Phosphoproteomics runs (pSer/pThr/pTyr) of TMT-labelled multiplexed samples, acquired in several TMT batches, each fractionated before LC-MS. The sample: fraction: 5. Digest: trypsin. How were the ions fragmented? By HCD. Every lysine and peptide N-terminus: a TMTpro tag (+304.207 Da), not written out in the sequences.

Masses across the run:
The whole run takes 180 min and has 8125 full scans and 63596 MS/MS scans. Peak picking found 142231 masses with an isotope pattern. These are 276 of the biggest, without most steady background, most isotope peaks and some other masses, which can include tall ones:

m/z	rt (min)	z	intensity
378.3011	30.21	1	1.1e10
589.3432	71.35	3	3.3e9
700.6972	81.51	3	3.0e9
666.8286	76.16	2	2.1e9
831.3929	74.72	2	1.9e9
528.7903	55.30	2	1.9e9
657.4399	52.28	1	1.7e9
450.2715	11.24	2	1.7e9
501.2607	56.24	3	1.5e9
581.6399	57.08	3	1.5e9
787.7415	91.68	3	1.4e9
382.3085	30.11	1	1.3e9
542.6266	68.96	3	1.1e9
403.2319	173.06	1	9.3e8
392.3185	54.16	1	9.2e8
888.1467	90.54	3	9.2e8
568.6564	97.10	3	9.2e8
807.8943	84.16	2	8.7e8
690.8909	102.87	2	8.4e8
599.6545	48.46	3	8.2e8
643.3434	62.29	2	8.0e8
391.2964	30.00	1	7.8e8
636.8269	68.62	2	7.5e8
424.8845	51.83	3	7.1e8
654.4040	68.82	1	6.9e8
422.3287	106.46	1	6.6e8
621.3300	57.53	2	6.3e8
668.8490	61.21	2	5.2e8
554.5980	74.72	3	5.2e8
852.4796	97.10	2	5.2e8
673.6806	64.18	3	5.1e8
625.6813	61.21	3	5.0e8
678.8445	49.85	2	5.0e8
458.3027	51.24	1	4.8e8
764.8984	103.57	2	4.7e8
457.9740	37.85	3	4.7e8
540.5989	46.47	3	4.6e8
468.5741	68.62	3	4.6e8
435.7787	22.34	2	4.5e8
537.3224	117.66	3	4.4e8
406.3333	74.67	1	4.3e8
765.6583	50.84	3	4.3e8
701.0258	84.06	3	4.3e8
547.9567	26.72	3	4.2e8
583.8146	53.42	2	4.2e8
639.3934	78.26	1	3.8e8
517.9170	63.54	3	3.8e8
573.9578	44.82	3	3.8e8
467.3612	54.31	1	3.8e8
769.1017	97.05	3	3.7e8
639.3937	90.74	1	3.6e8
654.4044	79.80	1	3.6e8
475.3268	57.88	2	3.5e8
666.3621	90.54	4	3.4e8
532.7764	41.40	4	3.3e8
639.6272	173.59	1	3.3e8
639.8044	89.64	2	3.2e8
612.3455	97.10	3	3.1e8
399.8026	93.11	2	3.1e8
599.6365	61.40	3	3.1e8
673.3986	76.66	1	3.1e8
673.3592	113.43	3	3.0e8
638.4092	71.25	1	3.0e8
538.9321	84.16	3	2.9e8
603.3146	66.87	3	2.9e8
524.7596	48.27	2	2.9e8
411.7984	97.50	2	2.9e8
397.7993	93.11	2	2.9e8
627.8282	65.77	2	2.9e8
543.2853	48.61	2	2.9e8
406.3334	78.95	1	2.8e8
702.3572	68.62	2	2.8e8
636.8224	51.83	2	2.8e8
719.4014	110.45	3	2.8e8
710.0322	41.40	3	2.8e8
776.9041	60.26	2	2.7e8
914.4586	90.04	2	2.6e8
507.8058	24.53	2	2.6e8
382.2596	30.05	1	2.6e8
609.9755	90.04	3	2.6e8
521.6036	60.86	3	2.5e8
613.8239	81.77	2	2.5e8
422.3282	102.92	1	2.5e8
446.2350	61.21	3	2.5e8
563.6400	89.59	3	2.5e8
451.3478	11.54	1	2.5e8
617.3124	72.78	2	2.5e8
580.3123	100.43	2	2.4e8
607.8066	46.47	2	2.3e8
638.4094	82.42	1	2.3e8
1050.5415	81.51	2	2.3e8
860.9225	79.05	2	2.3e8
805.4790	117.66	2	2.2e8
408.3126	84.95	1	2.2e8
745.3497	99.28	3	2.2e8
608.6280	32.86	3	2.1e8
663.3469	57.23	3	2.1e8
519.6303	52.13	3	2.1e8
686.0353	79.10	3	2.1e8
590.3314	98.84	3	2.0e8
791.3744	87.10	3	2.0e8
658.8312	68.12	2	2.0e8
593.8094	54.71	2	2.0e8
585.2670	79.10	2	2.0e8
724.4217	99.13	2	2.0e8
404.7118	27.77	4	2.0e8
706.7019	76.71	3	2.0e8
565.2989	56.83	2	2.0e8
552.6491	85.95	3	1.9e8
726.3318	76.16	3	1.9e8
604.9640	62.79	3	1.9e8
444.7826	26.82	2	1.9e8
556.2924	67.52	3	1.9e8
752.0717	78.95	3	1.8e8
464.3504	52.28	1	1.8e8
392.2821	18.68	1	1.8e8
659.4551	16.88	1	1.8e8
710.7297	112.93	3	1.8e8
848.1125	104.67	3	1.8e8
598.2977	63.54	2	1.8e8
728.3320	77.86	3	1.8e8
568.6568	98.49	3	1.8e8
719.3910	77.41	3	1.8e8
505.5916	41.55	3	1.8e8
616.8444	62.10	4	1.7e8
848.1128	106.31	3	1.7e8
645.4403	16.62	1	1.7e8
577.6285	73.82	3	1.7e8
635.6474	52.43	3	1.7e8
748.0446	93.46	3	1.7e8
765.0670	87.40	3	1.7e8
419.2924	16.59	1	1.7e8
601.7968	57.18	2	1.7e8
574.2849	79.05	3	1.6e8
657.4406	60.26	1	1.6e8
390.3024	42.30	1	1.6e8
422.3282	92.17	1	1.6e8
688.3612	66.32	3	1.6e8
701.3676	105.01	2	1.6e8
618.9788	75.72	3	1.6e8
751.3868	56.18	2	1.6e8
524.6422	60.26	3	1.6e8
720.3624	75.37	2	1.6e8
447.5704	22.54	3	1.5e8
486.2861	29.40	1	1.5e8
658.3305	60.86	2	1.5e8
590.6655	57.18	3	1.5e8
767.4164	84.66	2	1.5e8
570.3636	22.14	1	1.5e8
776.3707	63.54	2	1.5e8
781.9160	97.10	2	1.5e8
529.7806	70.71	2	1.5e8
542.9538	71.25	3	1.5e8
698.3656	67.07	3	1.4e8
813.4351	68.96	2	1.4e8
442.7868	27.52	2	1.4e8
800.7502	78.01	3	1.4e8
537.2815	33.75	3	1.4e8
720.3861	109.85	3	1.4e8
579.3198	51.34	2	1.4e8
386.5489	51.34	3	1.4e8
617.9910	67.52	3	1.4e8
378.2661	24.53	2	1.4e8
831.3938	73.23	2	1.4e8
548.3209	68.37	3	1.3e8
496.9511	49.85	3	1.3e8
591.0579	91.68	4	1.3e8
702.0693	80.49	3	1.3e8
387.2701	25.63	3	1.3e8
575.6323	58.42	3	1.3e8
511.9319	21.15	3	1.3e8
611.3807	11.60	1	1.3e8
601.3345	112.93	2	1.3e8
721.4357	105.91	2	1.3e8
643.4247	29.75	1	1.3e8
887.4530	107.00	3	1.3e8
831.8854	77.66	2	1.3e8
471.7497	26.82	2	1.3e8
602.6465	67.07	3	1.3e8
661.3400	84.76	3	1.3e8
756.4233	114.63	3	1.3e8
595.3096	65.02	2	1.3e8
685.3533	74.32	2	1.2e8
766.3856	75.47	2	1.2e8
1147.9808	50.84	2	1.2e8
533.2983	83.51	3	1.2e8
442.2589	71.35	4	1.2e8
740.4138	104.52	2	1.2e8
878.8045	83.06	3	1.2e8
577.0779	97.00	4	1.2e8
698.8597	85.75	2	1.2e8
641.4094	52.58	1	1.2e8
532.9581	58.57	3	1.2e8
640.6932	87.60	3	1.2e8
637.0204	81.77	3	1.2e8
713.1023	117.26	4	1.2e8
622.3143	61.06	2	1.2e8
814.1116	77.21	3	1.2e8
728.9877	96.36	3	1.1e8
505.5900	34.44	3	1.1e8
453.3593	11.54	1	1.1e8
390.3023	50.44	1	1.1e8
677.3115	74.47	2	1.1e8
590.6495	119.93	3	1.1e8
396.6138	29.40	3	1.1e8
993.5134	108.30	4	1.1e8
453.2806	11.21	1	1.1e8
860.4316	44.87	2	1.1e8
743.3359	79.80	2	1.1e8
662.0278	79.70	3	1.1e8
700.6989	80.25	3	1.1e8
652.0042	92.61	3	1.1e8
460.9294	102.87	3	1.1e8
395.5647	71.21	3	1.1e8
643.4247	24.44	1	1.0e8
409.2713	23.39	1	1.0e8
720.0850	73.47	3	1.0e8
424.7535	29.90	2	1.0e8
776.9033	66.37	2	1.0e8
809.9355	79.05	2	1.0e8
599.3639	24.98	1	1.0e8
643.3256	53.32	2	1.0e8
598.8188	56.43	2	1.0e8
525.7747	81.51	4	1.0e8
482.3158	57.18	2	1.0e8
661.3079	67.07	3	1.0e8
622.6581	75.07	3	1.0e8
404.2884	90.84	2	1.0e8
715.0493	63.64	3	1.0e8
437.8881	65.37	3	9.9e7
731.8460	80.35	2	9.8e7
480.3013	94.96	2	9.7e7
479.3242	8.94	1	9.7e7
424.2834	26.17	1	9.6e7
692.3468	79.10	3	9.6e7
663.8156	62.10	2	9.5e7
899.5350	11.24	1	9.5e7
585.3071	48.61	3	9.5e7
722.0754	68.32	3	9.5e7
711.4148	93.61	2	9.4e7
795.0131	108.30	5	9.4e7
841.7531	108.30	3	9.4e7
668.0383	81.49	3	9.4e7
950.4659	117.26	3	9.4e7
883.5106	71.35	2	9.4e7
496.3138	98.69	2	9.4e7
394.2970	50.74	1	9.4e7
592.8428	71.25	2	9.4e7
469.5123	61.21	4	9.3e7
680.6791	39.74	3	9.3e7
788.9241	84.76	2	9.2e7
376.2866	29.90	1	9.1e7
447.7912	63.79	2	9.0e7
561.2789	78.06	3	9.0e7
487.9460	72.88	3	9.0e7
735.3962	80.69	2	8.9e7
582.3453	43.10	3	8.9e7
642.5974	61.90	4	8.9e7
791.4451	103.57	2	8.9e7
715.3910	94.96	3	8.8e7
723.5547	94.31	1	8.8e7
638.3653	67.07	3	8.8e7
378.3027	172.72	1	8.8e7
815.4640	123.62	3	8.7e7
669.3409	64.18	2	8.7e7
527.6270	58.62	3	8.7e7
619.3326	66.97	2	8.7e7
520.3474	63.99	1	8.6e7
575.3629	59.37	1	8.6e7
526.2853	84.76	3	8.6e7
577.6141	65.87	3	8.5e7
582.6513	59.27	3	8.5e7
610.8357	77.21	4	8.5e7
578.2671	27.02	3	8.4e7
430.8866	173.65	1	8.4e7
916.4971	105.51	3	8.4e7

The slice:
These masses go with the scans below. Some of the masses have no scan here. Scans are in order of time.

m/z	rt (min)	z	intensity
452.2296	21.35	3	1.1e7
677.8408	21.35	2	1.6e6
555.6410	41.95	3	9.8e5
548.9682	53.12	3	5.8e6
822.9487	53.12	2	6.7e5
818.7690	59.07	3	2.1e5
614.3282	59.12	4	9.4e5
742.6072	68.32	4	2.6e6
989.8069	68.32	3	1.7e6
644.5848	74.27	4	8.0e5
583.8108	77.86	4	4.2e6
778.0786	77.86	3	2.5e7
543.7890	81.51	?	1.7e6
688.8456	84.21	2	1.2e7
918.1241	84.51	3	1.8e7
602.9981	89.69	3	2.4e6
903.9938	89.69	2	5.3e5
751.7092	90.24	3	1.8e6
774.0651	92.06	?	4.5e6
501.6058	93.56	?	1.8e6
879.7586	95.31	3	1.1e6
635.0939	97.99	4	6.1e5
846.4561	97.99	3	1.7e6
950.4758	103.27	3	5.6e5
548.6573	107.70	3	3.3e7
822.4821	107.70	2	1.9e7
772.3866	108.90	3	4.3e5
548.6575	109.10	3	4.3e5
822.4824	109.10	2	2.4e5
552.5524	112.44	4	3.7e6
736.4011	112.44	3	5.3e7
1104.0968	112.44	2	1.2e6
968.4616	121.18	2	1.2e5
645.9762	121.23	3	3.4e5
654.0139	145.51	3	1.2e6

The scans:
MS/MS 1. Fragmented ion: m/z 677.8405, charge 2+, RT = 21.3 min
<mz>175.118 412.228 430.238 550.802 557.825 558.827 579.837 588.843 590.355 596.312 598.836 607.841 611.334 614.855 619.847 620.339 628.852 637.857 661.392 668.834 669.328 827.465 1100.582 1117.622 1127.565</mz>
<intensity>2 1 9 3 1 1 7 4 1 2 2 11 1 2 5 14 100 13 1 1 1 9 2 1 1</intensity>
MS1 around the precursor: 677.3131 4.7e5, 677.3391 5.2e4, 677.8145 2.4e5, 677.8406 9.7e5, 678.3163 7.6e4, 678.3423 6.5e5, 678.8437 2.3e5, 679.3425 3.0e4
Ion assignments: y1 at 175.118, y4 at 430.238, b2 at 590.355, b3 at 661.392, y4-H2O at 412.228, y6-H3PO4 at 596.312, b5-H3PO4 at 827.465, parent-H3PO4(2+) at 628.852, parent-H2O(2+) at 668.834, parent-NH3(2+) at 669.328
Candidate: ERAPS[Phospho]PASR
P(correct): 95%

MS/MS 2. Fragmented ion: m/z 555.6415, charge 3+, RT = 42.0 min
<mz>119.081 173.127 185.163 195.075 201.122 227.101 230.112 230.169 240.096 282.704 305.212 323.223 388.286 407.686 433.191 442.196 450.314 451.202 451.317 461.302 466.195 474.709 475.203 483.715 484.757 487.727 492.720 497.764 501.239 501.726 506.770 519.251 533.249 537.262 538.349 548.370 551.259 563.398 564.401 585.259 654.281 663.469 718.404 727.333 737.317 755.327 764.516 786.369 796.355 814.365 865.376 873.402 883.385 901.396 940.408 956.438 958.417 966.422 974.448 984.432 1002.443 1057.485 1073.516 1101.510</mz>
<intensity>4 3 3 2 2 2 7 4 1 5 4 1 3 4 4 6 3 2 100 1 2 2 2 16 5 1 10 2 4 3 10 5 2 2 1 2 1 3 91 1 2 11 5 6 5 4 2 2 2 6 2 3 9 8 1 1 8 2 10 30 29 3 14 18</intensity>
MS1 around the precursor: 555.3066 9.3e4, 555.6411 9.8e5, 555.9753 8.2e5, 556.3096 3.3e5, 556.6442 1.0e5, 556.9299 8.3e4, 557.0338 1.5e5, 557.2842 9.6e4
Ion assignments: y1 at 451.317, y2 at 564.401, y2(2+) at 282.704, y3 at 663.469, y4 at 764.516, b5 at 901.396, b6 at 1002.443, b7 at 1101.510, b5-H2O at 883.385, b6-H2O at 984.432, a5 at 873.402, a6 at 974.448, a7 at 1073.516, int LS-CO at 173.127, int LS at 201.122, intact tag at 305.212
Candidate: S[Phospho]DLSNTVIK
P(correct): 45%
Alternative assignments: SDLS[Phospho]NTVIK (prob. 30%)

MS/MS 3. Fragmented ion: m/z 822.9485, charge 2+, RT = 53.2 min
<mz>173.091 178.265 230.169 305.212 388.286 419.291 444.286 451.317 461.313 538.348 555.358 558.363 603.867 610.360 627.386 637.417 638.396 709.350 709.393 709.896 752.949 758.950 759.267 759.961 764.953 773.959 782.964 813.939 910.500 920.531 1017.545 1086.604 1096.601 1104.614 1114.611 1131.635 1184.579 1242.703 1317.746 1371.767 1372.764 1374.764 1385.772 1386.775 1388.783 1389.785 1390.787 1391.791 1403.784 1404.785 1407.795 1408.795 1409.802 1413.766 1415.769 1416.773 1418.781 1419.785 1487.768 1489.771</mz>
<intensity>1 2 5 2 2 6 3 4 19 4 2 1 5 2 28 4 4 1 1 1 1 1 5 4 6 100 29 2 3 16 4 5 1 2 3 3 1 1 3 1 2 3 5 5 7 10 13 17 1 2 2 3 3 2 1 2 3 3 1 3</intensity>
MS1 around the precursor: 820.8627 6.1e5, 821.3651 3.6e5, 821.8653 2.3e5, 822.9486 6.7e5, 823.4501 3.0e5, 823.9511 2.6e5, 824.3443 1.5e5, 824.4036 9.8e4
Ion assignments: y1 at 451.317, y2 at 538.348, y3 at 637.417, y6 at 920.531, y8 at 1184.579, b1 at 461.313, b2 at 558.363, y8-H3PO4 at 1086.604, b3-H3PO4 at 627.386, b6-H3PO4 at 910.500, b8-H3PO4 at 1096.601, parent-H3PO4(2+) at 773.959, parent-H2O(2+) at 813.939, intact tag at 305.212
Candidate: RPS[Phospho]PGEVSK
P(correct): 99%

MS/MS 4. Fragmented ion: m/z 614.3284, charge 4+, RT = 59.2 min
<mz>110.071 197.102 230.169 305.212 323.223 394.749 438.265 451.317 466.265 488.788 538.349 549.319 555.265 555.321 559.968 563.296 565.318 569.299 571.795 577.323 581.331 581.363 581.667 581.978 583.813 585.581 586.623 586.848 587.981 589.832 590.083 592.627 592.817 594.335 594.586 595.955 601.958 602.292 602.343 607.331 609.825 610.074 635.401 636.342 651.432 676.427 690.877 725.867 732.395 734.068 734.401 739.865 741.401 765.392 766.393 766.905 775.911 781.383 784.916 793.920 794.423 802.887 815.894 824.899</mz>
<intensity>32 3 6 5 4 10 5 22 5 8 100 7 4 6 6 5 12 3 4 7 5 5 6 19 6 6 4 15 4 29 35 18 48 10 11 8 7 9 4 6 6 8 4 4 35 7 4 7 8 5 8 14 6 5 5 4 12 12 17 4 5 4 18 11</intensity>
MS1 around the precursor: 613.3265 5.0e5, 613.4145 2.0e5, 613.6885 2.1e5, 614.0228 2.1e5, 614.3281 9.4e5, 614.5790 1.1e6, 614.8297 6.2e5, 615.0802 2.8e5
Ion assignments: y1 at 451.317, y2 at 538.349, y3 at 651.432, y4(2+) at 394.749, y5(2+) at 438.265, y6(2+) at 488.788, y8(2+) at 586.848, b3 at 577.323, b6(2+) at 466.265, b11(2+) at 739.865, b14(3+) at 601.958, b9-H3PO4(2+) at 592.817, b11-H3PO4(2+) at 690.877, b12-H3PO4(2+) at 741.401, b12-H2O(2+) at 781.383, b13-H3PO4(2+) at 784.916, b13-H2O(2+) at 824.899, parent-H3PO4(4+) at 589.832, parent-H2O(4+) at 609.825, parent-NH3(4+) at 610.074, imm(H) at 110.071, intact tag at 305.212, parent-H3PO4(4+) iso1 at 590.083, b14(3+) iso1 at 602.292
Candidate: SANPTRPSS[Phospho]PVTSHISK
P(correct): 90%
Alternative assignments: SANPTRPS[Phospho]SPVTSHISK (prob. 5%)

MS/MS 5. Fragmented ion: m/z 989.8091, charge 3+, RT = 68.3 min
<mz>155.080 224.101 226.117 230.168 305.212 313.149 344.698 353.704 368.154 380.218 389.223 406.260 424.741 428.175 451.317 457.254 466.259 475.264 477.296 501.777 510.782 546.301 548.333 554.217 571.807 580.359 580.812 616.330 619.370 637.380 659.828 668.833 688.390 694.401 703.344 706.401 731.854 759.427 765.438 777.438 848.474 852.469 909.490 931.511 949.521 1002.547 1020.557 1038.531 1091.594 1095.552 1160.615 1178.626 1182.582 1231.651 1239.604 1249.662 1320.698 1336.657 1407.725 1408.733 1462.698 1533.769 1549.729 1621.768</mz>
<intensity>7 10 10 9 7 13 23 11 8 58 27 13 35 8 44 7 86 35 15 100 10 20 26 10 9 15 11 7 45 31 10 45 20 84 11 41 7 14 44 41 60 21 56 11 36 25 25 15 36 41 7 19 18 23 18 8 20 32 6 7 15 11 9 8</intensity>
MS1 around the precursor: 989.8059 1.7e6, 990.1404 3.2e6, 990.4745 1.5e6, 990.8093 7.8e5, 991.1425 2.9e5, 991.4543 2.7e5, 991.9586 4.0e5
Ion assignments: y1 at 451.317, y2 at 580.359, y3 at 637.380, y4 at 694.401, y5 at 765.438, y6 at 852.469, y7 at 909.490, y8 at 1038.531, y9 at 1095.552, y10 at 1182.582, y11 at 1239.604, y12 at 1336.657, y12(2+) at 668.833, b1 at 406.260, b2 at 477.296, b3 at 548.333, b4 at 619.370, b5 at 706.401, b6 at 777.438, b7 at 848.474, b8 at 949.521, b9 at 1020.557, b10 at 1091.594, b11 at 1178.626, b12 at 1249.662, b13 at 1320.698, b14 at 1407.725, y12-H2O(2+) at 659.828, y13-H3PO4(2+) at 703.344, y14-H3PO4 at 1462.698, y14-H3PO4(2+) at 731.854, y15-H3PO4 at 1549.729, b5-H2O at 688.390, b6-H2O at 759.427, b8-H2O at 931.511, b9-H2O at 1002.547, b11-H2O at 1160.615, b12-H2O at 1231.651, b16-H3PO4 at 1533.769, int PG at 155.080, int PGSGE at 428.175, intact tag at 305.212, b14 iso1 at 1408.733
Candidate: TAAASAATAASAASGS[Phospho]PGSGEGSAGGEK
P(correct): 95%

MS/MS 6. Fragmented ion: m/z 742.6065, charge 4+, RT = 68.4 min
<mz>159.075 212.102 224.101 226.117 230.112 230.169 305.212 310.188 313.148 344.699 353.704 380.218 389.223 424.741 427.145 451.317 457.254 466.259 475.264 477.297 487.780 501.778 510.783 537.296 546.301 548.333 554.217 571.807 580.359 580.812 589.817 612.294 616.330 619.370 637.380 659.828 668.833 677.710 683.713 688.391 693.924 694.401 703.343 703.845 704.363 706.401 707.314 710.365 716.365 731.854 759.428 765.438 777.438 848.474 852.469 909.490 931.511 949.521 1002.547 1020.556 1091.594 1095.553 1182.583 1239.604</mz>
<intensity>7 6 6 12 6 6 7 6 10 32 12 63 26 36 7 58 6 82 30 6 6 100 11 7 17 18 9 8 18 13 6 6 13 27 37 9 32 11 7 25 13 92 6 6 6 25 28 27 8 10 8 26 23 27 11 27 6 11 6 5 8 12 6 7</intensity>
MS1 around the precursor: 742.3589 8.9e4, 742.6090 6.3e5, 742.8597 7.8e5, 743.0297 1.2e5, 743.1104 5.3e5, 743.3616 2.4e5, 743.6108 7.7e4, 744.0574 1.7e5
The same neutral mass as scan 5, in a different charge state and at about the same time. Recurring here: scan 5's y4, y5, y6, y7, y9, y10, y11 and y12(2+).
Ion assignments: y1 at 451.317, y2 at 580.359, y3 at 637.380, y4 at 694.401, y5 at 765.438, y6 at 852.469, y7 at 909.490, y9 at 1095.553, y10 at 1182.583, y11 at 1239.604, y12(2+) at 668.833, b2 at 477.297, b3 at 548.333, b4 at 619.370, b5 at 706.401, b6 at 777.438, b7 at 848.474, b8 at 949.521, b9 at 1020.556, b10 at 1091.594, y3-H2O(2+) at 310.188, y12-H2O(2+) at 659.828, y13-H3PO4(2+) at 703.343, y14-H3PO4(2+) at 731.854, b5-H2O at 688.391, b6-H2O at 759.428, b8-H2O at 931.511, b9-H2O at 1002.547, int AS at 159.075, int AAS-H2O at 212.102, int AAS at 230.112, intact tag at 305.212, y13-H3PO4(2+) iso1 at 703.845
Candidate: TAAASAATAASAASGS[Phospho]PGSGEGSAGGEK
P(correct): 85%
Alternative assignments: TAAASAATAAS[Phospho]AASGSPGSGEGSAGGEK (prob. 10%)

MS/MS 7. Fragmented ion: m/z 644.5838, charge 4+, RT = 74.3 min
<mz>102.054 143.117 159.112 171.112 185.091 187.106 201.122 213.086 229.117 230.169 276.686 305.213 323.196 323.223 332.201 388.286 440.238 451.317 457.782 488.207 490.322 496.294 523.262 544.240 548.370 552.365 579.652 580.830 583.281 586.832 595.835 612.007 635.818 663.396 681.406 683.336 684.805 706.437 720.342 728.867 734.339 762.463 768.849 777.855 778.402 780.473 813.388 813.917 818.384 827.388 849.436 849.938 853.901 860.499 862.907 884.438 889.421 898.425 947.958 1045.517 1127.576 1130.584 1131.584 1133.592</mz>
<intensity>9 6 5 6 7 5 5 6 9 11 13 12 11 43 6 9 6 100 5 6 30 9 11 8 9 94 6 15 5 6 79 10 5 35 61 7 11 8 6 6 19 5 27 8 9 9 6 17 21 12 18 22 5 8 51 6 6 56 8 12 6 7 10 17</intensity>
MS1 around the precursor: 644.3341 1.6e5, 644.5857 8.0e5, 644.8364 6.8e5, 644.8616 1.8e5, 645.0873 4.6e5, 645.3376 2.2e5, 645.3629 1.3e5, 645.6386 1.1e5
Ion assignments: y1 at 451.317, y2 at 552.365, y2(2+) at 276.686, y3 at 681.406, y4 at 780.473, b9(2+) at 684.805, b10(2+) at 734.339, b11(2+) at 777.855, b12(2+) at 827.388, b13(2+) at 862.907, b14(2+) at 898.425, b15(2+) at 947.958, y3-H2O at 663.396, y3-H2O(2+) at 332.201, y4-H2O at 762.463, b7-H3PO4 at 1045.517, b7-H3PO4(2+) at 523.262, b9-H3PO4(2+) at 635.818, b11-H3PO4(2+) at 728.867, b11-H2O(2+) at 768.849, b12-H3PO4(2+) at 778.402, b12-H2O(2+) at 818.384, b13-H3PO4(2+) at 813.917, b13-H2O(2+) at 853.901, b14-H3PO4(2+) at 849.436, b14-H2O(2+) at 889.421, int VA-CO at 143.117, int VS-CO at 159.112, int VA at 171.112, int PS at 185.091, int VS at 187.106, int VE-CO at 201.122, int VE at 229.117, imm(E) at 102.054, intact tag at 305.213, b14-H3PO4(2+) iso1 at 849.938
Candidate: SEDRPSS[Phospho]PQVSVAAVETK
P(correct): 60%
Alternative assignments: S[Phospho]EDRPSSPQVSVAAVETK (prob. 20%); SEDRPS[Phospho]SPQVSVAAVETK (prob. 15%)

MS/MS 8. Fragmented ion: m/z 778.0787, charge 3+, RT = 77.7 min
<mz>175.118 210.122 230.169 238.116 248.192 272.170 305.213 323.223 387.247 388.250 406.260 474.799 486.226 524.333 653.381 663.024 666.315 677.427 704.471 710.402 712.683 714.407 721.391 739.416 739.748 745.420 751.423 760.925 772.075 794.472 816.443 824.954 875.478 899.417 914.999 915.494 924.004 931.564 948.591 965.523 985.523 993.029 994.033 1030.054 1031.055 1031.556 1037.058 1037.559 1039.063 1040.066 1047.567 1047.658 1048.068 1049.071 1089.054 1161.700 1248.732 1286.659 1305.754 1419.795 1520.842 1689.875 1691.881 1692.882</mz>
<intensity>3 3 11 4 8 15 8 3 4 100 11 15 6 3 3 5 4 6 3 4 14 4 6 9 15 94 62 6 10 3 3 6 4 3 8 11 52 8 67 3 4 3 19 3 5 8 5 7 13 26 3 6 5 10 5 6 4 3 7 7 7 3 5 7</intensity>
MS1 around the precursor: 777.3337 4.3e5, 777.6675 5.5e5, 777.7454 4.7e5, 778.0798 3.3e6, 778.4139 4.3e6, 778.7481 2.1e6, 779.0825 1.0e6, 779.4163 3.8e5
Ion assignments: y1 at 175.118, y2 at 272.170, y3 at 704.471, y5 at 948.591, y5(2+) at 474.799, y6 at 1047.658, y6(2+) at 524.333, y7 at 1161.700, y8 at 1248.732, y9 at 1305.754, y9(2+) at 653.381, y10 at 1419.795, y10(2+) at 710.402, y11 at 1520.842, y11(2+) at 760.925, y12(2+) at 824.954, y13(2+) at 875.478, y14(2+) at 924.004, b1 at 486.226, y5-NH3 at 931.564, y12-NH3(2+) at 816.443, y14-H2O(2+) at 914.999, y14-NH3(2+) at 915.494, b3-H2O at 666.315, b4-H3PO4 at 714.407, b10-H3PO4 at 1286.659, parent-H3PO4(3+) at 745.420, parent-H2O(3+) at 772.075, int PFK at 677.427, intact tag at 305.213
Candidate: T[Phospho]PTQTNGSNVPFKPR
P(correct): 99%

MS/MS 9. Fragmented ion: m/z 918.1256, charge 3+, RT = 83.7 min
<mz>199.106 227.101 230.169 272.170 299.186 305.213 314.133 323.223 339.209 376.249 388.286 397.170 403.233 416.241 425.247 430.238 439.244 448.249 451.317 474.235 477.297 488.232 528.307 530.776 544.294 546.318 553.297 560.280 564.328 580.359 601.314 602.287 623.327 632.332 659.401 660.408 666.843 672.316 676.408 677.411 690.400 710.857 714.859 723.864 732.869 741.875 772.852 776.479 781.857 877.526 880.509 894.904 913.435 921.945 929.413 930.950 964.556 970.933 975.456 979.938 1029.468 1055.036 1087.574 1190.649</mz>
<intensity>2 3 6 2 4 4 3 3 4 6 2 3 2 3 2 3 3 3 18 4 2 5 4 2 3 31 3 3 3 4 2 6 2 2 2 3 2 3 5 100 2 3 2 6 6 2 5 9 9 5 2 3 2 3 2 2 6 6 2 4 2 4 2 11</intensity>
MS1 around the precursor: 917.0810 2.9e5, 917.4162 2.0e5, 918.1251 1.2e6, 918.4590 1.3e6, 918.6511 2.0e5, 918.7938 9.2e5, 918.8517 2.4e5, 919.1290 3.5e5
Ion assignments: y1 at 451.317, y2 at 580.359, y3 at 677.411, y3(2+) at 339.209, y4 at 776.479, y5 at 877.526, y6 at 964.556, y8 at 1190.649, y17(2+) at 1055.036, b1 at 376.249, b2 at 477.297, b6 at 975.456, b6(2+) at 488.232, b8(2+) at 602.287, b12(2+) at 781.857, b14(2+) at 894.904, y3-H2O at 659.401, b3-H3PO4 at 546.318, b6-H3PO4(2+) at 439.244, b8-H3PO4(2+) at 553.297, b10-H3PO4(2+) at 632.332, b10-H2O(2+) at 672.316, b12-H3PO4(2+) at 732.869, b12-H2O(2+) at 772.852, b15-H2O(2+) at 929.413, b16-H2O(2+) at 979.938, b17-H2O(2+) at 1029.468, int PE-CO at 199.106, int PE at 227.101, int PES at 314.133, int PPHLD at 560.280, intact tag at 305.213
Candidate: ATS[Phospho]PPHLDGTSNPESTVPEK
P(correct): 95%

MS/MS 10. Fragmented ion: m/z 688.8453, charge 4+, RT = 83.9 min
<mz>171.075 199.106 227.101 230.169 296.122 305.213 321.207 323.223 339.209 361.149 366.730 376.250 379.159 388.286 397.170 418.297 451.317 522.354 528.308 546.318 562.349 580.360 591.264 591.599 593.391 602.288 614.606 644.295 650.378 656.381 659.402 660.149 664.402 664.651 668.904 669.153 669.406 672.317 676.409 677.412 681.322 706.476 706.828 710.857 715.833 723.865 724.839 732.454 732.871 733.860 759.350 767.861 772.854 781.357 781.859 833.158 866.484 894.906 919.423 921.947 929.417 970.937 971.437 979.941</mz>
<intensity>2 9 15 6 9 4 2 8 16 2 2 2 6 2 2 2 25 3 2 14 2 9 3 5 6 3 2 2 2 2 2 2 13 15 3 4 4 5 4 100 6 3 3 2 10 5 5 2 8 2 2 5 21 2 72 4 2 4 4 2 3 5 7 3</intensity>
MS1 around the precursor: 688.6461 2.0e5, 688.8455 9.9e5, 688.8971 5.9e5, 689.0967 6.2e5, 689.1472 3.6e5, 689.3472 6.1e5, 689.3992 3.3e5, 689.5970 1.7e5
Same neutral mass as scan 9, in a different charge state and at about the same time. Recurring here: scan 9's b1, b8(2+), b12(2+), b14(2+), y1, y2, y3 and y3(2+).
Ion assignments: y1 at 451.317, y2 at 580.360, y3 at 677.412, y3(2+) at 339.209, b1 at 376.250, b3 at 644.295, b8(2+) at 602.288, b10(2+) at 681.322, b11(2+) at 724.839, b12(2+) at 781.859, b14(2+) at 894.906, y2-H2O at 562.349, y3-H2O at 659.402, b3-H3PO4 at 546.318, b10-H2O(2+) at 672.317, b11-H2O(2+) at 715.833, b12-H3PO4(2+) at 732.871, b12-H2O(2+) at 772.854, b15-H2O(2+) at 929.417, b16-H2O(2+) at 979.941, int PE-CO at 199.106, int PE at 227.101, intact tag at 305.213
Candidate: ATS[Phospho]PPHLDGTSNPESTVPEK
P(correct): 90%
Alternative assignments: AT[Phospho]SPPHLDGTSNPESTVPEK (prob. 10%)

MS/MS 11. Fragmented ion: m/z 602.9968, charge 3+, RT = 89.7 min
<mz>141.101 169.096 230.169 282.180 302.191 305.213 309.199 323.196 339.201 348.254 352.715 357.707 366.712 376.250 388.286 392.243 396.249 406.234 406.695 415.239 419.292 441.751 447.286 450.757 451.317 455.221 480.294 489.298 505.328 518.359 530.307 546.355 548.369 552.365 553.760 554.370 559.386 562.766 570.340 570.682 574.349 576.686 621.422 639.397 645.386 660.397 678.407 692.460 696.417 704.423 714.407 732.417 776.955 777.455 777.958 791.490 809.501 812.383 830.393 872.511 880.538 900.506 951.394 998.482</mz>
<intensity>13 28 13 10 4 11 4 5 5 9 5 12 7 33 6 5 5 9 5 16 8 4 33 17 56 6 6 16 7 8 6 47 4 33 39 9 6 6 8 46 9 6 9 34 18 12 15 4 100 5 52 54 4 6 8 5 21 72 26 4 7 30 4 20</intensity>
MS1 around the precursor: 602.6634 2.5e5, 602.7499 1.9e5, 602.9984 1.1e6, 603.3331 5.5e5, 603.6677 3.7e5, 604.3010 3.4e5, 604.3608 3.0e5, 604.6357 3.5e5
Ion assignments: y1 at 451.317, y2 at 552.365, y3 at 639.397, y4 at 696.417, y5 at 809.501, y6 at 880.538, y7(2+) at 489.298, b1 at 392.243, b2 at 505.328, b5 at 830.393, b7 at 998.482, y4-H2O at 678.407, y5-H2O at 791.490, y5-H2O(2+) at 396.249, y7-H2O(2+) at 480.294, b3-H3PO4 at 574.349, b4-H3PO4 at 645.386, b5-H3PO4 at 732.417, b5-H2O at 812.383, b7-H3PO4 at 900.506, parent-H3PO4(3+) at 570.340, int PA-CO at 141.101, int PA at 169.096, int PAL at 282.180, int PALG at 339.201, intact tag at 305.213
Candidate: SLS[Phospho]ASPALGSTK
P(correct): 98%

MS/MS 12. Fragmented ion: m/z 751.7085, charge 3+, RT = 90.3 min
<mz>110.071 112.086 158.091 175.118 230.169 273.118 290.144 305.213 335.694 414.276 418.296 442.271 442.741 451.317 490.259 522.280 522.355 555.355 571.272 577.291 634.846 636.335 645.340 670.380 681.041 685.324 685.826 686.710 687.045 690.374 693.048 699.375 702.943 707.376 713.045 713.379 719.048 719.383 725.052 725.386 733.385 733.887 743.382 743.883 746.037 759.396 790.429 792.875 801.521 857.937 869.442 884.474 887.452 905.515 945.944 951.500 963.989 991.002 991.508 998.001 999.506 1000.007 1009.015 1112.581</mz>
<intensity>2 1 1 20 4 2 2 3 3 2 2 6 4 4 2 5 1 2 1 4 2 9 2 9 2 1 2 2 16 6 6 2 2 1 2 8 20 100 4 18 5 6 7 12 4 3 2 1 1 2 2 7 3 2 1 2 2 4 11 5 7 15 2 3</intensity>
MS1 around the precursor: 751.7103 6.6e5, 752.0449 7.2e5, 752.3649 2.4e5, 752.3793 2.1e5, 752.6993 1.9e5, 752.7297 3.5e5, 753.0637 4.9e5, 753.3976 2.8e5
Ion assignments: y1 at 175.118, y2 at 290.144, y4 at 490.259, y5 at 577.291, y6 at 690.374, y9(2+) at 571.272, y11(2+) at 685.324, b1 at 442.271, b2 at 555.355, b3 at 670.380, b3(2+) at 335.694, b5 at 884.474, b5(2+) at 442.741, b7 at 1112.581, b8(2+) at 634.846, y1-NH3 at 158.091, y2-NH3 at 273.118, y7-H3PO4 at 759.396, y8-H3PO4 at 887.452, y9-H3PO4(2+) at 522.280, y11-H3PO4(2+) at 636.335, y13-H3PO4(2+) at 743.382, b10-H3PO4(2+) at 733.385, a1 at 414.276, parent-H3PO4(3+) at 719.048, parent-NH3(3+) at 746.037, imm(H) at 110.071, imm(R-NH3) at 112.086, intact tag at 305.213, b10-H3PO4(2+) iso1 at 733.887, y13-H3PO4(2+) iso1 at 743.883
Candidate: HLDVDLDRQS[Phospho]LSSIDR
P(correct): 99%

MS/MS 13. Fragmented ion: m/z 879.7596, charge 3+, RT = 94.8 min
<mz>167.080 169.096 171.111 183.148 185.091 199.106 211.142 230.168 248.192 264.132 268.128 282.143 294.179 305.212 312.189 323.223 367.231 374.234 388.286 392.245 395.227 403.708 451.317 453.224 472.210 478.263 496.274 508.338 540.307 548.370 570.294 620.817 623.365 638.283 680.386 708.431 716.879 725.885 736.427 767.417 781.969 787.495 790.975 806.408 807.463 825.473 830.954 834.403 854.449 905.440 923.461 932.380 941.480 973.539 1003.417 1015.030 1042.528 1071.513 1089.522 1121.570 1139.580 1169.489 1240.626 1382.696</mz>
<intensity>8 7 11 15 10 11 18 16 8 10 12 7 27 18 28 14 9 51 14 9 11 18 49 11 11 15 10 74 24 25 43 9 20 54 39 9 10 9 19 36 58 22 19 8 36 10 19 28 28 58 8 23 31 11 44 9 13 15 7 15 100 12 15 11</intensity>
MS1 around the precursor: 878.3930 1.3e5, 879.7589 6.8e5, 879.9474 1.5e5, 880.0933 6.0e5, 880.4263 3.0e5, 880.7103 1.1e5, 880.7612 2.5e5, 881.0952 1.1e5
Ion assignments: y1 at 451.317, y2 at 508.338, y3 at 623.365, y3(2+) at 312.189, y4 at 680.386, y5 at 767.417, y6 at 854.449, y7 at 941.480, y8 at 1042.528, y9 at 1139.580, y9(2+) at 570.294, y10 at 1240.626, y10(2+) at 620.817, y12(2+) at 725.885, b1 at 472.210, b5 at 932.380, b6 at 1003.417, y7-H2O at 923.461, y9-H2O at 1121.570, y12-H2O(2+) at 716.879, b3-H3PO4 at 638.283, b5-H3PO4 at 834.403, b6-H3PO4 at 905.440, b8-H3PO4 at 1089.522, b8-H2O at 1169.489, int PS-H2O at 167.080, int AP at 169.096, int VA at 171.111, int PL-CO at 183.148, int PS at 185.091, int TP at 199.106, int PL at 211.142, int PSP-H2O at 264.132, int PSP at 282.143, int PSPL at 395.227, int PSPLT at 496.274, intact tag at 305.212
Candidate: S[Phospho]PS[Phospho]PVAPSPLTPTSSSGDGK
P(correct): 98%

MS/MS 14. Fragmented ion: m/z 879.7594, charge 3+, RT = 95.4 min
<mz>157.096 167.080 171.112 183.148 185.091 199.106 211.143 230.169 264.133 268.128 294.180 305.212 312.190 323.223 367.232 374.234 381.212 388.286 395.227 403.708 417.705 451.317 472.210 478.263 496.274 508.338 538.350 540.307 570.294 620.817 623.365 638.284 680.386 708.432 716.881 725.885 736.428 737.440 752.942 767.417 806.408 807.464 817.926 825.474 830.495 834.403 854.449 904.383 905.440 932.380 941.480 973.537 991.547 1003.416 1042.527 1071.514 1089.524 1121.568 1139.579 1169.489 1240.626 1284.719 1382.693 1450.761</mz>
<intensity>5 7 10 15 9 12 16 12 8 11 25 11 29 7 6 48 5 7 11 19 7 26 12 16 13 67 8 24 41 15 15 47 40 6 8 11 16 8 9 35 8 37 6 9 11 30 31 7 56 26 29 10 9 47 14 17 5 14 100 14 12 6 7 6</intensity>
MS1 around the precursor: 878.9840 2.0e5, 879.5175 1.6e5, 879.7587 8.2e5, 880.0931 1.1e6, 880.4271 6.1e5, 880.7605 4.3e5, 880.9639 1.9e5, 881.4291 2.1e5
The same precursor as scan 13. The peaks in common include scan 13's y6, y7, y8, y9, y9(2+), y10, y10(2+) and y12(2+).
Ion assignments: y1 at 451.317, y2 at 508.338, y3 at 623.365, y3(2+) at 312.190, y4 at 680.386, y5 at 767.417, y6 at 854.449, y7 at 941.480, y8 at 1042.527, y9 at 1139.579, y9(2+) at 570.294, y10 at 1240.626, y10(2+) at 620.817, y12 at 1450.761, y12(2+) at 725.885, y14(2+) at 817.926, b1 at 472.210, b5 at 932.380, b6 at 1003.416, y9-H2O at 1121.568, y12-H2O(2+) at 716.881, b3-H3PO4 at 638.284, b5-H3PO4 at 834.403, b6-H3PO4 at 905.440, b8-H3PO4 at 1089.524, b8-H2O at 1169.489, a5 at 904.383, int PS-CO at 157.096, int PS-H2O at 167.080, int VA at 171.112, int PL-CO at 183.148, int PS at 185.091, int TP at 199.106, int PL at 211.143, int PSPL at 395.227, int PSPLT at 496.274, intact tag at 305.212
Candidate: S[Phospho]PS[Phospho]PVAPSPLTPTSSSGDGK
P(correct): 99%

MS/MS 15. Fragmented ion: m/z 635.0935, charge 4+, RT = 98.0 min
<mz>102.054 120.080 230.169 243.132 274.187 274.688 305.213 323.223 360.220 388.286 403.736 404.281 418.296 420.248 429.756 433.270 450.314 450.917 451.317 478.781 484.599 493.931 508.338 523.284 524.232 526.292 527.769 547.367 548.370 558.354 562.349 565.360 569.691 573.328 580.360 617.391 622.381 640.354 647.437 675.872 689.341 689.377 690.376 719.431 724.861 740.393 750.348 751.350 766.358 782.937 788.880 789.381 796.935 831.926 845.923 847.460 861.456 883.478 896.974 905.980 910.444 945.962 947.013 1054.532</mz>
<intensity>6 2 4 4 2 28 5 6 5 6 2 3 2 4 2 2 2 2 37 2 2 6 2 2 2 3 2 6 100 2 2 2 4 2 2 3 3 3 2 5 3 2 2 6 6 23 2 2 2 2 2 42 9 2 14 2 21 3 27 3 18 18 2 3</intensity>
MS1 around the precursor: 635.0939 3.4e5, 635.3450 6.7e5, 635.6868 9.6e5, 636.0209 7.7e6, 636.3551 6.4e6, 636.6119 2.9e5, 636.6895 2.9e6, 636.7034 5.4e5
Ion assignments: y1 at 451.317, y2 at 548.370, y2(2+) at 274.688, y3 at 647.437, b1 at 433.270, b6 at 1054.532, b6(2+) at 527.769, b9(2+) at 689.341, b10(2+) at 724.861, b11(2+) at 789.381, b12(2+) at 845.923, b13(2+) at 910.444, b14(2+) at 945.962, b3-H3PO4 at 573.328, b6-H3PO4(2+) at 478.781, b9-H3PO4(2+) at 640.354, b10-H3PO4(2+) at 675.872, b11-H3PO4(2+) at 740.393, b12-H3PO4(2+) at 796.935, b13-H3PO4(2+) at 861.456, b14-H3PO4(2+) at 896.974, int EL at 243.132, int PPEAE at 524.232, imm(E) at 102.054, intact tag at 305.213
Candidate: QAS[Phospho]LNRPPEAELEAVPK
P(correct): 95%

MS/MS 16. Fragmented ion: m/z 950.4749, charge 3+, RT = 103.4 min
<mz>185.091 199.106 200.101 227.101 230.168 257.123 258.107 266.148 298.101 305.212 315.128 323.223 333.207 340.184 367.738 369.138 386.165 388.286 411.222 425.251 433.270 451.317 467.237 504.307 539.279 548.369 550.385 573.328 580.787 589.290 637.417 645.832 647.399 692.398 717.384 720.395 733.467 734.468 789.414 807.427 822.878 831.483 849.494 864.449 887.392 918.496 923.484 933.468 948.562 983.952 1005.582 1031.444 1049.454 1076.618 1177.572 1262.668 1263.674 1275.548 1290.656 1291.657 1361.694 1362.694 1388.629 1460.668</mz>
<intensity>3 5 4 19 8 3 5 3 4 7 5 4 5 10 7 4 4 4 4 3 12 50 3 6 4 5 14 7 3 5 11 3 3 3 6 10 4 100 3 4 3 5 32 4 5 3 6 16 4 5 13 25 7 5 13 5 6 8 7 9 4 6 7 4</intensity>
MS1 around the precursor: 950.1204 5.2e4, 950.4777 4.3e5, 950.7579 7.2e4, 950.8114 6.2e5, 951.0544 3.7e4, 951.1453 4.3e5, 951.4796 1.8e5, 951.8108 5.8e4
Ion assignments: y1 at 451.317, y2 at 550.385, y3 at 637.417, y4 at 734.468, y4(2+) at 367.738, y5 at 849.494, y5(2+) at 425.251, y6 at 948.562, y7 at 1005.582, y8 at 1076.618, b1 at 433.270, b2 at 504.307, b7 at 1049.454, b9 at 1275.548, b10 at 1388.629, y5-H2O at 831.483, b3-H3PO4 at 573.328, b4-H3PO4 at 720.395, b5-H3PO4 at 807.427, b5-H2O at 887.392, b6-H3PO4 at 864.449, b7-H2O at 1031.444, b9-H3PO4 at 1177.572, b10-H3PO4 at 1290.656, b11-H3PO4 at 1361.694, int SP at 185.091, int PE-CO at 199.106, int AQ at 200.101, int PE at 227.101, int AQG at 257.123, int GEA at 258.107, int QGE at 315.128, int PEI at 340.184, int AQGE at 386.165, int PEIA at 411.222, int PEIAQ at 539.279, intact tag at 305.212, b10-H3PO4 iso1 at 1291.657, b11-H3PO4 iso1 at 1362.694
Candidate: QAS[Phospho]FSGSPEIAQGEAGVDPSVK
P(correct): 85%
Alternative assignments: QASFS[Phospho]GSPEIAQGEAGVDPSVK (prob. 15%)

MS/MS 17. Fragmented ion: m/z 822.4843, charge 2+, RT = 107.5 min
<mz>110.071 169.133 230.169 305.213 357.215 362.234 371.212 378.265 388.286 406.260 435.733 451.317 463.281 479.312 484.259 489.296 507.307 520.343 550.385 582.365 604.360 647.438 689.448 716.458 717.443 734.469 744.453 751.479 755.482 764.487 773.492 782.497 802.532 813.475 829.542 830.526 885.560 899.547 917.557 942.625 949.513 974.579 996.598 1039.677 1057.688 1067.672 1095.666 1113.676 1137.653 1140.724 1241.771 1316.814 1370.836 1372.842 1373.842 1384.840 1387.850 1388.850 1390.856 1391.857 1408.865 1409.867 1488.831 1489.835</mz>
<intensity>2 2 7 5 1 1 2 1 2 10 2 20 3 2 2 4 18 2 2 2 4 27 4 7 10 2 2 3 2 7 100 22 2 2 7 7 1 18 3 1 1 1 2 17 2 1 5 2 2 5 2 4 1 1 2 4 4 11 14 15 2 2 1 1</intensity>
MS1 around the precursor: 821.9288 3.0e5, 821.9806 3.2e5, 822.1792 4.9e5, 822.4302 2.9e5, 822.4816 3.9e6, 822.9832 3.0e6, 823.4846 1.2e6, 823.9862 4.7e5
Ion assignments: y1 at 451.317, y2 at 550.385, y3 at 647.438, y7 at 1137.653, b1 at 406.260, b2 at 507.307, b3 at 604.360, b4 at 717.443, b5 at 830.526, y4-H3PO4 at 716.458, y5-H3PO4 at 829.542, y6-H3PO4 at 942.625, y7-H3PO4 at 1039.677, y7-H3PO4(2+) at 520.343, y8-H3PO4 at 1140.724, b2-H2O at 489.296, b6-H3PO4 at 899.547, b7-H3PO4 at 996.598, b8-H3PO4 at 1095.666, a1 at 378.265, a2 at 479.312, a4 at 689.448, a5 at 802.532, parent-H3PO4(2+) at 773.492, parent-H2O(2+) at 813.475, intact tag at 305.213
Candidate: TTPLLS[Phospho]PVK
P(correct): 99%

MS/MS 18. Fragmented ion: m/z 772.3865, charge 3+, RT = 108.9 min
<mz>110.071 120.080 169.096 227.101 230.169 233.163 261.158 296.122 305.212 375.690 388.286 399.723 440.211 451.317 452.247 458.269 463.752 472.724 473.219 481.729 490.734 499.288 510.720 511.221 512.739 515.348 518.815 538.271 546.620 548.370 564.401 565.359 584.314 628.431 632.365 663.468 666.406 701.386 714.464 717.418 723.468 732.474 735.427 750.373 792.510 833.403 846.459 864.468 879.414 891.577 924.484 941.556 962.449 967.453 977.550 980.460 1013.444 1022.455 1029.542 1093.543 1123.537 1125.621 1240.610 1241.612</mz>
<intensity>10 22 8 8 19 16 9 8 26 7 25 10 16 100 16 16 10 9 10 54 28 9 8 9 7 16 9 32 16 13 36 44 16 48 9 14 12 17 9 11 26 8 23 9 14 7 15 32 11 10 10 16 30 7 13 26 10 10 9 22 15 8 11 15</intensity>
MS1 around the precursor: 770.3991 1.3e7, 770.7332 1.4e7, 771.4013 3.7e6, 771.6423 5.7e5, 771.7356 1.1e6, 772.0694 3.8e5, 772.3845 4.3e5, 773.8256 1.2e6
Ion assignments: y1 at 451.317, y2 at 565.359, y3 at 666.406, y4 at 833.403, y5 at 962.449, y5(2+) at 481.729, y6(2+) at 538.271, b1 at 452.247, b4 at 750.373, b5 at 879.414, b6 at 980.460, b7 at 1093.543, b8 at 1240.610, y4-H3PO4 at 735.427, y5-H3PO4 at 864.468, y5-H2O(2+) at 472.724, y6-H3PO4 at 977.550, b7-CH4SO at 1029.542, int LF-CO at 233.163, int LF at 261.158, imm(F) at 120.080, intact tag at 305.212, b8 iso1 at 1241.612
Candidate: M[Oxidation]SPNETLFLES[Phospho]TNK
P(correct): 95%

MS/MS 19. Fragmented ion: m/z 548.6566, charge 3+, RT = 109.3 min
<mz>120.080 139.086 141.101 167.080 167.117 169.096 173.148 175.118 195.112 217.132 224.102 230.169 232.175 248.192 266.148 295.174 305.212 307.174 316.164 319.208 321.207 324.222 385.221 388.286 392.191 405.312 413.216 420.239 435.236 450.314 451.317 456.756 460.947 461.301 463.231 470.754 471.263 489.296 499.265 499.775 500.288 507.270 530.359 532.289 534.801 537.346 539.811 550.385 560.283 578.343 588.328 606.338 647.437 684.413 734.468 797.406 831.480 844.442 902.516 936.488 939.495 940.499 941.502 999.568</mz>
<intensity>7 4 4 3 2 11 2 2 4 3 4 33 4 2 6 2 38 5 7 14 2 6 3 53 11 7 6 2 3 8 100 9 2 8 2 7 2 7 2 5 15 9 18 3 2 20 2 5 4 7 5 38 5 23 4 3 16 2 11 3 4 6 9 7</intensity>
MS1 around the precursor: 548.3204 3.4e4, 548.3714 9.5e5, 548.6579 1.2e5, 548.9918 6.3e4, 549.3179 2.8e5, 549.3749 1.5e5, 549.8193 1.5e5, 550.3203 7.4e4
Same neutral mass as scan 17, in a different charge state, but 2 min later. A modification may sit on another residue here, which would move the fragments between the two sites. The peaks in common include scan 17's y1, y2 and y3.
Ion assignments: y1 at 451.317, y2 at 550.385, y3 at 647.437, y3(2+) at 324.222, y4 at 734.468, b4 at 797.406, b2-H3PO4 at 489.296, intact tag at 305.212
Candidate: TT[Phospho]PLLSPVK
P(correct): 85%
Alternative assignments: T[Phospho]TPLLSPVK (prob. 5%)

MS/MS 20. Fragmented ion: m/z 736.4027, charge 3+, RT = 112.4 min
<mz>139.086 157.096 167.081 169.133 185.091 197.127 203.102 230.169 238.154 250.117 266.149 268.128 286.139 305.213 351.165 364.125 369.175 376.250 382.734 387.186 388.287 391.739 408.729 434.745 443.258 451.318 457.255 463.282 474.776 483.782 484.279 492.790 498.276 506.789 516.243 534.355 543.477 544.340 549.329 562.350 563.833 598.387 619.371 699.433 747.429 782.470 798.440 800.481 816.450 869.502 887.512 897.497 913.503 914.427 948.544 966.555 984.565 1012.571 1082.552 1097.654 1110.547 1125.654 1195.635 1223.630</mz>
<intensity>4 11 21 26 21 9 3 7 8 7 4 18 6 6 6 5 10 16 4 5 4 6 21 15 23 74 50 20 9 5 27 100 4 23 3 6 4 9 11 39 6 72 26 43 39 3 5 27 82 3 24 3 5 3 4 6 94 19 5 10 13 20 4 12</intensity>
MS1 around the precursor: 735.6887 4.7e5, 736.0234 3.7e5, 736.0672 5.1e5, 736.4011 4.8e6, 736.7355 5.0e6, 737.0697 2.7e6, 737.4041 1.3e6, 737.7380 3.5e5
Ion assignments: y1 at 451.318, y2 at 598.387, y3 at 699.433, y4 at 800.481, y5 at 887.512, y6 at 984.565, y6(2+) at 492.790, y7 at 1097.654, y7(2+) at 549.329, b1 at 376.250, b2 at 463.282, b3 at 562.350, b4 at 619.371, b5 at 747.429, b6 at 914.427, b8 at 1110.547, b9 at 1223.630, y4-H2O at 782.470, y4-H2O(2+) at 391.739, y5-H2O at 869.502, y6-H2O at 966.555, y6-H2O(2+) at 483.782, b3-H2O at 544.340, b6-H3PO4 at 816.450, b7-H3PO4 at 913.503, b8-H3PO4 at 1012.571, b9-H3PO4 at 1125.654, a3 at 534.355, a8 at 1082.552, a9 at 1195.635, int VG at 157.096, int PS-H2O at 167.081, int PV-CO at 169.133, int PS at 185.091, int PV at 197.127, int TT at 203.102, int PST-H2O at 268.128, int PST at 286.139, int S[Phospho]PV at 364.125, int PSTT at 387.186, intact tag at 305.213
Candidate: ASVGQS[Phospho]PVLPSTTFK
P(correct): 99%

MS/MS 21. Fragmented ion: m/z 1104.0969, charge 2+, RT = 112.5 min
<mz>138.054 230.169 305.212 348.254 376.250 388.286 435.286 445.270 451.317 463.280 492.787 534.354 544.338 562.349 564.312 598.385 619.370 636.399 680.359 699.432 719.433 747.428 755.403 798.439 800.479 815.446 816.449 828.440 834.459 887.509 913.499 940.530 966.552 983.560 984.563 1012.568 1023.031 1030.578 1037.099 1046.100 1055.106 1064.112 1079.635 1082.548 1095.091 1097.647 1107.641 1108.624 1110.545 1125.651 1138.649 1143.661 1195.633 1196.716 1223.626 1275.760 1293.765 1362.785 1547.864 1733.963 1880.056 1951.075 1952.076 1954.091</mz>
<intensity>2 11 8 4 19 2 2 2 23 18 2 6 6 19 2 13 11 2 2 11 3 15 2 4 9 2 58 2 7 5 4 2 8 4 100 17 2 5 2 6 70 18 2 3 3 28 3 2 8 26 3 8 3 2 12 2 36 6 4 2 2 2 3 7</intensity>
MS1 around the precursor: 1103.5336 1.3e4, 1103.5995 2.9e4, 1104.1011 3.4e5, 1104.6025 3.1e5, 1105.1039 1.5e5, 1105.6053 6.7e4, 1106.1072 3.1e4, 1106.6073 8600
Same neutral mass as scan 20, at another charge and at about the same time. The peaks in common include scan 20's b9, y1, y2, y3, y4, y5, y6 and y7.
Ion assignments: y1 at 451.317, y2 at 598.385, y3 at 699.432, y4 at 800.479, y5 at 887.509, y6 at 984.563, y7 at 1097.647, y8 at 1196.716, y9 at 1293.765, b1 at 376.250, b2 at 463.280, b3 at 562.349, b4 at 619.370, b5 at 747.428, b8 at 1110.545, b9 at 1223.626, y6-H2O at 966.552, y7-H2O at 1079.635, y9-H2O at 1275.760, y10-H3PO4 at 1362.785, y12-H3PO4 at 1547.864, y14-H3PO4 at 1733.963, b2-H2O at 445.270, b3-H2O at 544.338, b6-H3PO4 at 816.449, b7-H3PO4 at 913.499, b8-H3PO4 at 1012.568, b9-H3PO4 at 1125.651, a1 at 348.254, a2 at 435.286, a3 at 534.354, a5 at 719.433, a8 at 1082.548, a9 at 1195.633, parent-H3PO4(2+) at 1055.106, parent-H2O(2+) at 1095.091, intact tag at 305.212
Candidate: ASVGQS[Phospho]PVLPSTTFK
P(correct): 98%

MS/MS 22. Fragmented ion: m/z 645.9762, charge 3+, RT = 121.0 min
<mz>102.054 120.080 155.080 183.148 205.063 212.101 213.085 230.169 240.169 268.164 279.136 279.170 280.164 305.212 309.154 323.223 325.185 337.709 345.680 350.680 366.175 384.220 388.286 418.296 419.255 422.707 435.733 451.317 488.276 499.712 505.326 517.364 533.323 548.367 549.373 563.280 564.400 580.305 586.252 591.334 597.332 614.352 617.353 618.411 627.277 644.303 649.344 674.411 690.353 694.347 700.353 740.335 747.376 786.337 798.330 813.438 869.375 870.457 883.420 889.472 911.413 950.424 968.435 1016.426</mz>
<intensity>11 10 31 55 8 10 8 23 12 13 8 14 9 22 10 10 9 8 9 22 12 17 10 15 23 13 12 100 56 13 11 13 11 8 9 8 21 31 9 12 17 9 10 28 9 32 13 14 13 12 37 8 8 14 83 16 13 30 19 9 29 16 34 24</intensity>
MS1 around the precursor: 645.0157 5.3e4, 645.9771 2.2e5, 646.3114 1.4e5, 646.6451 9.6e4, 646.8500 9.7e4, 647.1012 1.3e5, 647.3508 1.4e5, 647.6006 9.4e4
Ion assignments: y2 at 279.136, y6 at 644.303, b1 at 419.255, b2 at 586.252, b4 at 798.330, b5 at 911.413, b6 at 968.435, y6-CH4SO at 580.305, y6-NH3 at 627.277, y8-CH4SO at 694.347, b2-H3PO4 at 488.276, b4-H3PO4 at 700.353, b5-H3PO4 at 813.438, b6-H3PO4 at 870.457, b6-H2O at 950.424, a5 at 883.420, int GGP at 212.101, int LGP at 268.164, int PPN at 309.154, int GPIG at 325.185, int GPPN at 366.175, intact tag at 305.212
Candidate: NS[Phospho]PDLGPIGGPPNGM[Oxidation]L
P(correct): 90%

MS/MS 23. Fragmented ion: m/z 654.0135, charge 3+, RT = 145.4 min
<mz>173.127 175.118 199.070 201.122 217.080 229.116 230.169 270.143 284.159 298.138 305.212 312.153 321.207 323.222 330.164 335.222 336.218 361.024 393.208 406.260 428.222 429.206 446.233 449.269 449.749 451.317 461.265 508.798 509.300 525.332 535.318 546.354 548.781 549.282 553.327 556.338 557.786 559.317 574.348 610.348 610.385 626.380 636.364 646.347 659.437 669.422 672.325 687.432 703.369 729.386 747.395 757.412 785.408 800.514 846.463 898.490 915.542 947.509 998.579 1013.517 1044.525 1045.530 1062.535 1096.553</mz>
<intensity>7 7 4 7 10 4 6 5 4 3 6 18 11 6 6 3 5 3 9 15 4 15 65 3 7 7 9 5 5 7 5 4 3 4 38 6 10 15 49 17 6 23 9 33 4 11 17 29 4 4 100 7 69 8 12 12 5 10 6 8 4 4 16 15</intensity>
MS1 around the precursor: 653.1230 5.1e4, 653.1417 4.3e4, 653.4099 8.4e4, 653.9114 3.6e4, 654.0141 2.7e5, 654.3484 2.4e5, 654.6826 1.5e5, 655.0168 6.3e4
Ion assignments: y1 at 175.118, y4 at 446.233, y5 at 559.317, y6 at 646.347, y7 at 747.395, y8 at 846.463, y9 at 947.509, y10 at 1062.535, b3 at 672.325, b4 at 785.408, b5 at 898.490, b6 at 1013.517, y4-H2O at 428.222, y4-NH3 at 429.206, y7-H2O at 729.386, y10-H2O at 1044.525, b2-H3PO4 at 461.265, b3-H3PO4 at 574.348, b4-H3PO4 at 687.432, b5-H3PO4 at 800.514, b6-H3PO4 at 915.542, b7-H2O at 1096.553, a4 at 757.412, int TV-CO at 173.127, int DT-H2O at 199.070, int TV at 201.122, int DT at 217.080, int LD at 229.116, int LDT-H2O at 312.153, int LDT at 330.164, intact tag at 305.212, y10-H2O iso1 at 1045.530
Candidate: SS[Phospho]LLLDTVTSIPSSR
P(correct): 65%
Alternative assignments: S[Phospho]SLLLDTVTSIPSSR (prob. 30%)

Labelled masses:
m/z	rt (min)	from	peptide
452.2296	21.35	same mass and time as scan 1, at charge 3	ERAPS[Phospho]PASR
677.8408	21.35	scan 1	ERAPS[Phospho]PASR
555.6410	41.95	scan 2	S[Phospho]DLSNTVIK (only a guess)
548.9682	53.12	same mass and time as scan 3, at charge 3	RPS[Phospho]PGEVSK
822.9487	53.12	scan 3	RPS[Phospho]PGEVSK
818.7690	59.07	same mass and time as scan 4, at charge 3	SANPTRPSS[Phospho]PVTSHISK (site uncertain)
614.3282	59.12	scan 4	SANPTRPSS[Phospho]PVTSHISK (site uncertain)
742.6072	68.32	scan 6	TAAASAATAASAASGS[Phospho]PGSGEGSAGGEK (site uncertain)
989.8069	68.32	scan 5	TAAASAATAASAASGS[Phospho]PGSGEGSAGGEK
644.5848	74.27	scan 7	SEDRPSS[Phospho]PQVSVAAVETK (site uncertain)
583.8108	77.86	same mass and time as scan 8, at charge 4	T[Phospho]PTQTNGSNVPFKPR
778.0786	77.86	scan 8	T[Phospho]PTQTNGSNVPFKPR
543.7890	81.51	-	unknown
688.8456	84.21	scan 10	ATS[Phospho]PPHLDGTSNPESTVPEK (site uncertain)
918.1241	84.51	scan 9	ATS[Phospho]PPHLDGTSNPESTVPEK
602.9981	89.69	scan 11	SLS[Phospho]ASPALGSTK
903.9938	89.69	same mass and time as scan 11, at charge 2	SLS[Phospho]ASPALGSTK
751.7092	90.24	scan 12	HLDVDLDRQS[Phospho]LSSIDR
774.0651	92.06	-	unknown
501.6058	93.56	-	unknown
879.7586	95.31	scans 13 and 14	S[Phospho]PS[Phospho]PVAPSPLTPTSSSGDGK
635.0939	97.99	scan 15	QAS[Phospho]LNRPPEAELEAVPK
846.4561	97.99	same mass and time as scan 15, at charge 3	QAS[Phospho]LNRPPEAELEAVPK
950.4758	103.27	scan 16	QAS[Phospho]FSGSPEIAQGEAGVDPSVK (site uncertain)
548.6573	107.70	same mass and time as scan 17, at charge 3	TTPLLS[Phospho]PVK
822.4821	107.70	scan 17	TTPLLS[Phospho]PVK
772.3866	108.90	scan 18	M[Oxidation]SPNETLFLES[Phospho]TNK
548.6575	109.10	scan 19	TT[Phospho]PLLSPVK (site uncertain)
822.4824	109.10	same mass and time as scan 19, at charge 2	TT[Phospho]PLLSPVK (site uncertain)
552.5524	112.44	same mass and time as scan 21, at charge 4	ASVGQS[Phospho]PVLPSTTFK
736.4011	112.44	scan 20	ASVGQS[Phospho]PVLPSTTFK
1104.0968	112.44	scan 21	ASVGQS[Phospho]PVLPSTTFK
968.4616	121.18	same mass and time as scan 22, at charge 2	NS[Phospho]PDLGPIGGPPNGM[Oxidation]L
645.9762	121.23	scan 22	NS[Phospho]PDLGPIGGPPNGM[Oxidation]L
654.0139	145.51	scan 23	SS[Phospho]LLLDTVTSIPSSR (site uncertain)